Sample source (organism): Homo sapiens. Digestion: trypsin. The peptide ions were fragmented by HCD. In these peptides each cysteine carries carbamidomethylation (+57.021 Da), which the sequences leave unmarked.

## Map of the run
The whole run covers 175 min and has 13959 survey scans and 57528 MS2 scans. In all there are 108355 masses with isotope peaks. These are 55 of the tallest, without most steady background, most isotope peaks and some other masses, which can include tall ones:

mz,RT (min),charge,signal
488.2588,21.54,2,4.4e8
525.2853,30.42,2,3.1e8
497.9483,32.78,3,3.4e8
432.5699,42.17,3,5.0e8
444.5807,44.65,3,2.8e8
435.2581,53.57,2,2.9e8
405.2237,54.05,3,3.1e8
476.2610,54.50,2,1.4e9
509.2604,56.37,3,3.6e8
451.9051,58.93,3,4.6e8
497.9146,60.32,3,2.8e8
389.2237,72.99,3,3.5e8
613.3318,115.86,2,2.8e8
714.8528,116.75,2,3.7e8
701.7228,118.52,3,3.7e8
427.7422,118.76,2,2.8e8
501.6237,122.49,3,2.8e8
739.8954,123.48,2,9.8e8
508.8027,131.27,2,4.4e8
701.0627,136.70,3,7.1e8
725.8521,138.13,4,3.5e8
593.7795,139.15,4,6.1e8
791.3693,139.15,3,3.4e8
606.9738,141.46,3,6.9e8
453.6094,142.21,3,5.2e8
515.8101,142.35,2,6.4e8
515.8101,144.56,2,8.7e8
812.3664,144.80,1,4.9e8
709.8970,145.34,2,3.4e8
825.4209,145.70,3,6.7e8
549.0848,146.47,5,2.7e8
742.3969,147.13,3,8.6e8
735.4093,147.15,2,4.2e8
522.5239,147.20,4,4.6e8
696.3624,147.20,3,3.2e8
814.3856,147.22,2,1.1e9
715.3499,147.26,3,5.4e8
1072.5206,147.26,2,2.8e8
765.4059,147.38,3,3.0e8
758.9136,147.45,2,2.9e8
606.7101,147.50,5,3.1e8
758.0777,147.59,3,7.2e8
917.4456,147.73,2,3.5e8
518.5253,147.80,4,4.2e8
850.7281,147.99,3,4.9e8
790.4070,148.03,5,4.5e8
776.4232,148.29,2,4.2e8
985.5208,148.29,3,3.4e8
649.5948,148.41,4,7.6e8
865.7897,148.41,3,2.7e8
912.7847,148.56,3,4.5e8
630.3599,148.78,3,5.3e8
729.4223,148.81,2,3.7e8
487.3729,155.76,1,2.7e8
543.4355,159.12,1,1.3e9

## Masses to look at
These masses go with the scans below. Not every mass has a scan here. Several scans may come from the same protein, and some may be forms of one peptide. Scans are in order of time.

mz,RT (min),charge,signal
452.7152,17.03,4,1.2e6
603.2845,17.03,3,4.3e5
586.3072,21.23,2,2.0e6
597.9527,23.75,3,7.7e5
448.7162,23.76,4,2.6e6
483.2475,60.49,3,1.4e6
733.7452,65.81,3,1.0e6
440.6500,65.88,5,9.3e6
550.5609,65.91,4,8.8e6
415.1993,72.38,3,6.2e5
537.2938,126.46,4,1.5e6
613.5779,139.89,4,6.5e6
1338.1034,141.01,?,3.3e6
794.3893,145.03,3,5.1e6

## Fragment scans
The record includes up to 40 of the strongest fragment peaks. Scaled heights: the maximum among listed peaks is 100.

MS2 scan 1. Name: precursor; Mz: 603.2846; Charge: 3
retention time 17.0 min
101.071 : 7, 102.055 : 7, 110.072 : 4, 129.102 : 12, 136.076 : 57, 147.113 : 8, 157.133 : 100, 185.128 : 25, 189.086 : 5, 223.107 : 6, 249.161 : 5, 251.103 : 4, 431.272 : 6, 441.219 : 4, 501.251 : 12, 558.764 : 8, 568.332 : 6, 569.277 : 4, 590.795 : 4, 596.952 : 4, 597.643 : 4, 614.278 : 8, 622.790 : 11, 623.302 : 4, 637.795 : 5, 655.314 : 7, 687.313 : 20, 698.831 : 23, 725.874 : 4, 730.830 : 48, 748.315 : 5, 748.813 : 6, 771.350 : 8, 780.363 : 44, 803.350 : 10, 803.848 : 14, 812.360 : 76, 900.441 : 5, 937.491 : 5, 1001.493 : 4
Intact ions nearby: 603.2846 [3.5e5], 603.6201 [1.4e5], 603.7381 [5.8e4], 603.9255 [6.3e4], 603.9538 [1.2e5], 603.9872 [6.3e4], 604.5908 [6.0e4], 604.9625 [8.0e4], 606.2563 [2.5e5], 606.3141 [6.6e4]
Best match: AIYSEQDTGQM[Oxidation]HRQK
How sure: firm, 99%
Ion assignments: 157.13 is a2; 812.36 is y13 2+; 136.08 is imm. Y; 730.83 is y12 2+; 780.36 is y13-CH4SO 2+; 185.13 is b2; 698.83 is y12-CH4SO 2+; 687.31 is y11 2+; 803.85 is y13-NH3 2+; 129.10 is y1-H2O; 501.25 is y8 2+; 622.79 is y10 2+; 803.35 is y13-H2O 2+; 147.11 is y1; 558.76 is y9 2+; 614.28 is y10-NH3 2+; 102.06 is imm. E; 655.31 is y11-CH4SO 2+; 101.07 is imm. Q; 568.33 is y4; 223.11 is YS-CO internal; 431.27 is y3; 937.49 is y8-CH4SO; 900.44 is y7; 251.10 is YS internal; 110.07 is imm. H; 1001.49 is y8; 590.80 is y10-CH4SO 2+

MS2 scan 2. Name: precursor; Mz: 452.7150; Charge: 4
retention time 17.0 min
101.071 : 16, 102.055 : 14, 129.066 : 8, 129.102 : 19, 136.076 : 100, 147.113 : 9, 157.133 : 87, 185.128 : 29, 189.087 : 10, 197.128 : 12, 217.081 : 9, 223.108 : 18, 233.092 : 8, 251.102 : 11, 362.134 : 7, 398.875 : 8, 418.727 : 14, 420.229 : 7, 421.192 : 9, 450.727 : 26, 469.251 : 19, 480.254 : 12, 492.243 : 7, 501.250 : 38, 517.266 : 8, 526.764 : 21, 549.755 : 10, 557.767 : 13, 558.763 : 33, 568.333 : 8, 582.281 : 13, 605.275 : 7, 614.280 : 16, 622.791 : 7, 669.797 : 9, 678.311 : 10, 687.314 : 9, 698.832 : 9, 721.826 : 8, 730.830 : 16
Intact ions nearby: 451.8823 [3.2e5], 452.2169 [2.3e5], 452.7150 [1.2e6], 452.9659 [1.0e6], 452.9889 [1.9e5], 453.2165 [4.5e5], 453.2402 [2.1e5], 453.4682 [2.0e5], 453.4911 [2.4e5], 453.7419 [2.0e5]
The same neutral mass as scan 1, at another charge and at about the same time. Shared peaks include scan 1's b2, y1, y4, y8 2+, y9 2+, y10 2+, y11 2+ and y12 2+.
Best match: AIYSEQDTGQM[Oxidation]HRQK
How sure: firm, 99%
Ion assignments: 136.08 is imm. Y; 157.13 is a2; 501.25 is y8 2+; 558.76 is y9 2+; 185.13 is b2; 450.73 is y7 2+; 526.76 is y9-CH4SO 2+; 469.25 is y8-CH4SO 2+; 129.10 is y1-H2O; 223.11 is YS-CO internal; 614.28 is y10-NH3 2+; 730.83 is y12 2+; 101.07 is imm. Q; 102.06 is imm. E; 418.73 is y7-CH4SO 2+; 251.10 is YS internal; 189.09 is SE-CO internal; 678.31 is y11-H2O 2+; 549.76 is y9-H2O 2+; 687.31 is y11 2+; 698.83 is y12-CH4SO 2+; 217.08 is SE internal; 147.11 is y1; 721.83 is y12-H2O 2+; 233.09 is YS-H2O internal; 568.33 is y4; 622.79 is y10 2+; 492.24 is y8-H2O 2+

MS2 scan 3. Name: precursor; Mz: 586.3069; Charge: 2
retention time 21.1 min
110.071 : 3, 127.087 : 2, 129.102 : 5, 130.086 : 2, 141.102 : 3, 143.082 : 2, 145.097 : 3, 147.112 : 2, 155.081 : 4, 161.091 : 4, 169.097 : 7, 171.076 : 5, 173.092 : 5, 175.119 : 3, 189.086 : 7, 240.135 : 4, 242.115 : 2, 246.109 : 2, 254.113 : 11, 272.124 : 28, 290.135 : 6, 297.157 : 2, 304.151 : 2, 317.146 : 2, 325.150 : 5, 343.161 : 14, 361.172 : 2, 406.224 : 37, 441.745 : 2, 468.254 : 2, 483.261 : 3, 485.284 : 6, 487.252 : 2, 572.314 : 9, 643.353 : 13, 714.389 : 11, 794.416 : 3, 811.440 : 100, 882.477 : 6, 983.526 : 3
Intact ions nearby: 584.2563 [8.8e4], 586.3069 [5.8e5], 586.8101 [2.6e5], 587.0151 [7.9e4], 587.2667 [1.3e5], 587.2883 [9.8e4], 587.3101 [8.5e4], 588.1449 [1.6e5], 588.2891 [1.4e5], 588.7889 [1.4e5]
Best match: TSTAPAASPNVR
How sure: firm, 99%
Ion assignments: 811.44 is y8; 406.22 is y8 2+; 272.12 is b3-H2O; 343.16 is b4-H2O; 643.35 is y6; 714.39 is y7; 572.31 is y5; 169.10 is AP internal; 189.09 is b2; 882.48 is y9; 290.14 is b3; 485.28 is y4; 171.08 is b2-H2O; 173.09 is TA internal; 240.14 is APA internal; 155.08 is TA-H2O internal; 161.09 is a2; 983.53 is y10; 141.10 is AP-CO internal; 483.26 is y10-H2O 2+; 794.42 is y8-NH3; 145.10 is TA-CO internal; 175.12 is y1; 143.08 is AA internal; 361.17 is b4; 441.75 is y9 2+; 468.25 is y4-NH3

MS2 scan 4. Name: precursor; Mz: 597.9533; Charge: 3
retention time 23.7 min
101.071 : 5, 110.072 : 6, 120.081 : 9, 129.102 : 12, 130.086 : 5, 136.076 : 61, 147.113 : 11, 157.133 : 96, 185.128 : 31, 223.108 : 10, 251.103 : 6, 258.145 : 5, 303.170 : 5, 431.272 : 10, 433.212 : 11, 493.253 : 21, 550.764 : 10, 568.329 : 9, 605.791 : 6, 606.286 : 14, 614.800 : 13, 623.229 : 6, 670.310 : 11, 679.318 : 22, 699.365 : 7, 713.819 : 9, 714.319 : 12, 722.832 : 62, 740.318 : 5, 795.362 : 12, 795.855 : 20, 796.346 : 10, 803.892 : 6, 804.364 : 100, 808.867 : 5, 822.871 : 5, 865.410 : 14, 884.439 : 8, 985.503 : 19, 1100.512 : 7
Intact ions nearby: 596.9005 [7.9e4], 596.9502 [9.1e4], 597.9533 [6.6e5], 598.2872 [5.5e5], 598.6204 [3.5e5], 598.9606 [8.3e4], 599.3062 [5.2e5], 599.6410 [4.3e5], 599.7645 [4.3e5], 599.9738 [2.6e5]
Relative to scan 2, this peptide measures about 15.99 Da lighter. The peaks in common include scan 2's b2, y1 and y4. Shifted by that mass, divided by the ion's charge: that scan's y8 2+ to 493.25, y9 2+ to 550.76, y10 2+ to 614.80, y11 2+ to 679.32, y12 2+ to 722.83.
Best match: AIYSEQDTGQMHRQK
How sure: firm, 99%
Ion assignments: 804.36 is y13 2+; 157.13 is a2; 722.83 is y12 2+; 136.08 is imm. Y; 185.13 is b2; 679.32 is y11 2+; 493.25 is y8 2+; 795.86 is y13-NH3 2+; 985.50 is y8; 606.29 is y10-NH3 2+; 614.80 is y10 2+; 714.32 is y12-NH3 2+; 795.36 is y13-H2O 2+; 129.10 is y1-H2O; 147.11 is y1; 670.31 is y11-H2O 2+; 550.76 is y9 2+; 223.11 is YS-CO internal; 431.27 is y3; 713.82 is y12-H2O 2+; 568.33 is y4; 884.44 is y7; 699.37 is y5; 1100.51 is y9; 251.10 is YS internal; 605.79 is y10-H2O 2+; 110.07 is imm. H; 130.09 is y1-NH3; 101.07 is imm. Q; 258.15 is y2-NH3

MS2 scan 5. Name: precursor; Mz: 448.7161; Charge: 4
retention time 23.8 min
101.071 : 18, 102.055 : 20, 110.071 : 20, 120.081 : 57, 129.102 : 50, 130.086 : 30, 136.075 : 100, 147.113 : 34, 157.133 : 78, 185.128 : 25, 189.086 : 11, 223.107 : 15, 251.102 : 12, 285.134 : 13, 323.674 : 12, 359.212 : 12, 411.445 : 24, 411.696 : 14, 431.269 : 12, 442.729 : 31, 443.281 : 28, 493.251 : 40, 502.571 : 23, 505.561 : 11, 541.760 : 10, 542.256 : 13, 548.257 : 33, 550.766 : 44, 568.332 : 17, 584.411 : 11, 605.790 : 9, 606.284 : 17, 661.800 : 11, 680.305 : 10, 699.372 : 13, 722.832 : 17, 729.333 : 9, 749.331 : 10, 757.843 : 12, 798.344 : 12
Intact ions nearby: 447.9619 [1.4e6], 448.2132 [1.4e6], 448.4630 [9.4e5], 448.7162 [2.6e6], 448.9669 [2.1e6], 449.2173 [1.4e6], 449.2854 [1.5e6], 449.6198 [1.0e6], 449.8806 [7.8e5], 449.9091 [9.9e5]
The same neutral mass as scan 4, at another charge and at about the same time. Recurring here: that scan's b2, y1, y3, y4, y5, y8 2+, y9 2+ and y12 2+.
Best match: AIYSEQDTGQMHRQK
How sure: firm, 99%
Ion assignments: 136.08 is imm. Y; 157.13 is a2; 129.10 is y1-H2O; 550.77 is y9 2+; 493.25 is y8 2+; 147.11 is y1; 442.73 is y7 2+; 130.09 is y1-NH3; 185.13 is b2; 102.06 is imm. E; 110.07 is imm. H; 101.07 is imm. Q; 568.33 is y4; 606.28 is y10-NH3 2+; 722.83 is y12 2+; 223.11 is YS-CO internal; 699.37 is y5; 542.26 is y9-NH3 2+; 251.10 is YS internal; 431.27 is y3; 541.76 is y9-H2O 2+; 605.79 is y10-H2O 2+

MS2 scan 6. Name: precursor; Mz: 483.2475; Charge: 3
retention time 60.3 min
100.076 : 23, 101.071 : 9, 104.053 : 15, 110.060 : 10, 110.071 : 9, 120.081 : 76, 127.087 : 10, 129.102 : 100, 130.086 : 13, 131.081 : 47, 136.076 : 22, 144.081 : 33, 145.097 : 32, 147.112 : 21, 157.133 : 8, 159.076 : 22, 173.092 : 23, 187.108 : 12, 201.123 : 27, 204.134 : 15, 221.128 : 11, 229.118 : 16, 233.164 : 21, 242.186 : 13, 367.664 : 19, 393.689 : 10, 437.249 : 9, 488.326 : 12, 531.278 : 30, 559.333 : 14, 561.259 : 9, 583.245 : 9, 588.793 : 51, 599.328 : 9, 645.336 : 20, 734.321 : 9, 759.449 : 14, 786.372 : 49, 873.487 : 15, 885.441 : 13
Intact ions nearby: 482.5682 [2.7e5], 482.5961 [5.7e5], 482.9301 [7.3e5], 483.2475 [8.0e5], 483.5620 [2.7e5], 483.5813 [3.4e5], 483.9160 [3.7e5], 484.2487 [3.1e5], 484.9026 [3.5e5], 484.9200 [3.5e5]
Best match: SAIDGMNSIARGQK
How sure: firm, 99%
Ion assignments: 129.10 is y1-H2O; 588.79 is y11 2+; 131.08 is a2; 531.28 is y10 2+; 159.08 is b2; 147.11 is y1; 645.34 is y12 2+; 104.05 is imm. M; 873.49 is y8; 759.45 is y7; 559.33 is y5; 130.09 is y1-NH3; 437.25 is y8 2+; 101.07 is imm. Q

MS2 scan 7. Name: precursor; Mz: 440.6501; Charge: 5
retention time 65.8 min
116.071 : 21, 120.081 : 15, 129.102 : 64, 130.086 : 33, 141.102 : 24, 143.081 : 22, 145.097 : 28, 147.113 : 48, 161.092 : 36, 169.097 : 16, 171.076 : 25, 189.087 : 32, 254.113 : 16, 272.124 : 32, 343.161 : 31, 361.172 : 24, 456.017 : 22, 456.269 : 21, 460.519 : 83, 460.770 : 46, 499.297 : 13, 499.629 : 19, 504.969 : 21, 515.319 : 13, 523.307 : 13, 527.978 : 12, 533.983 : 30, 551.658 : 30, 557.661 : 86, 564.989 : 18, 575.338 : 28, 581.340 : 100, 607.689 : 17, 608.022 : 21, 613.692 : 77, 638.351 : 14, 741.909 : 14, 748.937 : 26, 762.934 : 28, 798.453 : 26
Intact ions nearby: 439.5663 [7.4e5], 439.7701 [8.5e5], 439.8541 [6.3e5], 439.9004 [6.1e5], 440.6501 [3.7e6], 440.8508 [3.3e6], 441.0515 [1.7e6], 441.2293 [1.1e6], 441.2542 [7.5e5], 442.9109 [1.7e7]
Best match: TSTAPAASPNVRRLEYKPIK
How sure: good, 90%
Ion assignments: 581.34 is y15 3+; 557.66 is y14 3+; 613.69 is y16 3+; 129.10 is y1-H2O; 147.11 is y1; 161.09 is a2; 130.09 is y1-NH3; 189.09 is b2; 272.12 is b3-H2O; 343.16 is b4-H2O; 533.98 is y13 3+; 171.08 is b2-H2O; 141.10 is AP-CO internal; 361.17 is b4; 143.08 is AA internal; 504.97 is y12 3+; 169.10 is AP internal

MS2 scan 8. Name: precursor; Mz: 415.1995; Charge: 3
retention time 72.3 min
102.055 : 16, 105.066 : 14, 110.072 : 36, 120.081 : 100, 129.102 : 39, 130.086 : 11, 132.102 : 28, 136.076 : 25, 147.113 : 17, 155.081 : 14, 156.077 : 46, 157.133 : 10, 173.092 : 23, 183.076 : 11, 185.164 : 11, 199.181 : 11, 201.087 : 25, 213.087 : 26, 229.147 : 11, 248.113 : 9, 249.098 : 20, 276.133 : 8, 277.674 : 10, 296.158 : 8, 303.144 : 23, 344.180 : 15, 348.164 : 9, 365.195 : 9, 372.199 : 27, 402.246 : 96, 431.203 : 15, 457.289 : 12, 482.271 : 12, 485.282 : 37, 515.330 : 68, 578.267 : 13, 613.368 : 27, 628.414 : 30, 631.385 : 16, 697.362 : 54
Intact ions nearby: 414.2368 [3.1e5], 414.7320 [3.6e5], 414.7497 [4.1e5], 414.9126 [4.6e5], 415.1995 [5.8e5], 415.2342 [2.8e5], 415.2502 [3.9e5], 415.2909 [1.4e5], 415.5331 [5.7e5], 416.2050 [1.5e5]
Best match: QHVTEAFQFH
How sure: firm, 99%
Ion assignments: 120.08 is imm. F; 156.08 is y1; 110.07 is imm. H; 303.14 is y2; 249.10 is b2-NH3; 102.06 is imm. E; 431.20 is y3; 578.27 is y4; 348.16 is b3-NH3; 365.20 is b3; 248.11 is b2-H2O

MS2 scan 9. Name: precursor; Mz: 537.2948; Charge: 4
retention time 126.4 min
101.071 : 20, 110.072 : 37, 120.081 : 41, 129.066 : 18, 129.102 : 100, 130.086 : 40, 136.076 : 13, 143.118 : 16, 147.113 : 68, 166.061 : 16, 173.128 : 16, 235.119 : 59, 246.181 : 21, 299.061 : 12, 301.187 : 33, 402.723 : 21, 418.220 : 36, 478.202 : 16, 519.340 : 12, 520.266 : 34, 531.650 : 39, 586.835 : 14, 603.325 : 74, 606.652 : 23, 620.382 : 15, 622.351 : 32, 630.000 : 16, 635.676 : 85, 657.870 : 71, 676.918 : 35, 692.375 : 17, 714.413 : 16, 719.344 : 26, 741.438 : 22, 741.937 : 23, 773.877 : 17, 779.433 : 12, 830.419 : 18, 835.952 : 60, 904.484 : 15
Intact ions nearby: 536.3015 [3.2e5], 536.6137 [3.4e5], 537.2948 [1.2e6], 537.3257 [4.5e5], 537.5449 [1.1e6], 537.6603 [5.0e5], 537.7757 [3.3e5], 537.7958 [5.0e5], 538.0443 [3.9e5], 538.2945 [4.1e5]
Best match: AGLPHNEIAAQICRQAGLVK
How sure: firm, 99%
Ion assignments: 129.10 is y1-H2O; 635.68 is y17 3+; 603.33 is y16 3+; 657.87 is y12 2+; 147.11 is y1; 835.95 is y15 2+; 235.12 is PH internal; 130.09 is y1-NH3; 110.07 is imm. H; 622.35 is y11 2+; 719.34 is b7; 246.18 is y2; 101.07 is a2; 830.42 is b15 2+; 129.07 is b2; 692.38 is y19 3+; 478.20 is PHNE internal; 714.41 is y13 2+; 904.48 is y16 2+; 586.84 is y10 2+

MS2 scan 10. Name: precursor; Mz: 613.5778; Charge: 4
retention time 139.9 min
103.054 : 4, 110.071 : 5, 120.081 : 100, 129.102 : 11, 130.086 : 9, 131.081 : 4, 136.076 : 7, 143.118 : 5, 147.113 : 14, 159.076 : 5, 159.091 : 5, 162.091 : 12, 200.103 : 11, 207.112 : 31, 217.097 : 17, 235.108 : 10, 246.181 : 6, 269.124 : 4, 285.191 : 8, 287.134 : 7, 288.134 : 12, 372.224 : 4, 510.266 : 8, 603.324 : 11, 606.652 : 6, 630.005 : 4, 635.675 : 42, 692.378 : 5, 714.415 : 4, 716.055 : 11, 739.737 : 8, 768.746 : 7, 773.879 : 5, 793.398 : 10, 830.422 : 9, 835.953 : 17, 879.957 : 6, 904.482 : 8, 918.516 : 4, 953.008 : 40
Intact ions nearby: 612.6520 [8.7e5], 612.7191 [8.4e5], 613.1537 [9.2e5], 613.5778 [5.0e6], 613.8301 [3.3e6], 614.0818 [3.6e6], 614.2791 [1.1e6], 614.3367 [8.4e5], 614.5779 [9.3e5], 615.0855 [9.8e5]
Compared with scan 9, the neutral mass is about 305.13 Da heavier. Shared peaks include that scan's y1, y2, y13 2+, y15 2+, y16 2+, y16 3+, y17 3+ and y19 3+.
Best match: FSAAGLPHNEIAAQICRQAGLVK
How sure: good, 90%
Ion assignments: 120.08 is imm. F; 635.68 is y17 3+; 953.01 is y17 2+; 207.11 is a2; 835.95 is y15 2+; 217.10 is b2-H2O; 147.11 is y1; 288.13 is b3-H2O; 129.10 is y1-H2O; 200.10 is AQ internal; 603.32 is y16 3+; 716.06 is y20 3+; 235.11 is b2; 130.09 is y1-NH3; 739.74 is y21 3+; 904.48 is y16 2+; 287.13 is SAAG internal; 768.75 is y22 3+; 246.18 is y2; 692.38 is y19 3+; 110.07 is imm. H; 159.08 is SA internal; 714.42 is y13 2+; 131.08 is SA-CO internal

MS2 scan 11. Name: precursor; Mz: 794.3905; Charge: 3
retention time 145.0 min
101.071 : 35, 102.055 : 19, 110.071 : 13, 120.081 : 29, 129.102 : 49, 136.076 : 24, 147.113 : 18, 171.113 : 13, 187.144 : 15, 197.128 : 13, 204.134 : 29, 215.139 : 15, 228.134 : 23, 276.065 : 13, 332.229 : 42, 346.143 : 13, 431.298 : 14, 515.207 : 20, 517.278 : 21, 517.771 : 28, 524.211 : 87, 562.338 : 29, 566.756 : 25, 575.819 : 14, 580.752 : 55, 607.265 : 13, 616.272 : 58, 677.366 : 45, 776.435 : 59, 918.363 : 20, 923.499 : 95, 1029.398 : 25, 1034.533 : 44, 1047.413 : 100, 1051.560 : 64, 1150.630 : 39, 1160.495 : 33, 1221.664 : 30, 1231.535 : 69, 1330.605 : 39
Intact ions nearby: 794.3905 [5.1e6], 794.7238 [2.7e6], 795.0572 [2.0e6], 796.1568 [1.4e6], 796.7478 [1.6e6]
Best match: EAQSRCGEEIAVQFVDMVKGK
How sure: firm, 99%
Ion assignments: 1047.41 is b9; 923.50 is y8; 524.21 is b9 2+; 1231.54 is b11; 1051.56 is y9; 776.44 is y7; 616.27 is b11 2+; 580.75 is b10 2+; 129.10 is y1-H2O; 677.37 is y6; 1034.53 is y9-NH3; 332.23 is y3; 1150.63 is y10; 1330.61 is b12; 101.07 is imm. Q; 1160.50 is b10; 1221.66 is y11; 204.13 is y2; 562.34 is y5; 120.08 is imm. F; 517.77 is y9-NH3 2+; 1029.40 is b9-H2O; 228.13 is VQ internal; 517.28 is y9-H2O 2+; 515.21 is b9-H2O 2+; 102.06 is a1; 147.11 is y1; 431.30 is y4; 575.82 is y10 2+; 171.11 is AV internal; 607.27 is b11-H2O 2+; 346.14 is VDM internal

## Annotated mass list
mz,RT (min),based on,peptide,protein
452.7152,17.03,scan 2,AIYSEQDTGQM[Oxidation]HRQK,PC
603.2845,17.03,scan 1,AIYSEQDTGQM[Oxidation]HRQK,PC
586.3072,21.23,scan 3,TSTAPAASPNVR,PC
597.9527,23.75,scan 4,AIYSEQDTGQMHRQK,PC
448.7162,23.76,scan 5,AIYSEQDTGQMHRQK,PC
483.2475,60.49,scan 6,SAIDGMNSIARGQK,ATP6V1B2
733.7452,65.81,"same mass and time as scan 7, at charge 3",TSTAPAASPNVRRLEYKPIK,PC
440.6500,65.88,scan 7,TSTAPAASPNVRRLEYKPIK,PC
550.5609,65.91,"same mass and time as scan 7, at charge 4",TSTAPAASPNVRRLEYKPIK,PC
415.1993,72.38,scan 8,QHVTEAFQFH,PHGDH
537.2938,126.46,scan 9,AGLPHNEIAAQICRQAGLVK,ATP6V1B2 (or a close relative)
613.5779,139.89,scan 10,FSAAGLPHNEIAAQICRQAGLVK,ATP6V1B2 (or a close relative)
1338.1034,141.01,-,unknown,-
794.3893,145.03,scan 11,EAQSRCGEEIAVQFVDMVKGK,PHGDH

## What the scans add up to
- Scans 1, 2, 3, 4, 5 and 7: 3 peptides of Pyruvate carboxylase, mitochondrial (PC, P11498). These scans cover residues 19-38 and 65-79 of its 1178 residues.
- Scans 6, 9 and 10: 3 peptides of V-type proton ATPase subunit B, brain isoform (ATP6V1B2, P21281). These scans cover residues 175-188 and 192-214 of its 511 residues. 2 of the peptides could also come from a close relative.
- Scans 8 and 11: 2 peptides of D-3-phosphoglycerate dehydrogenase (PHGDH, O43175). These scans cover residues 290-310 and 523-532 of its 533 residues.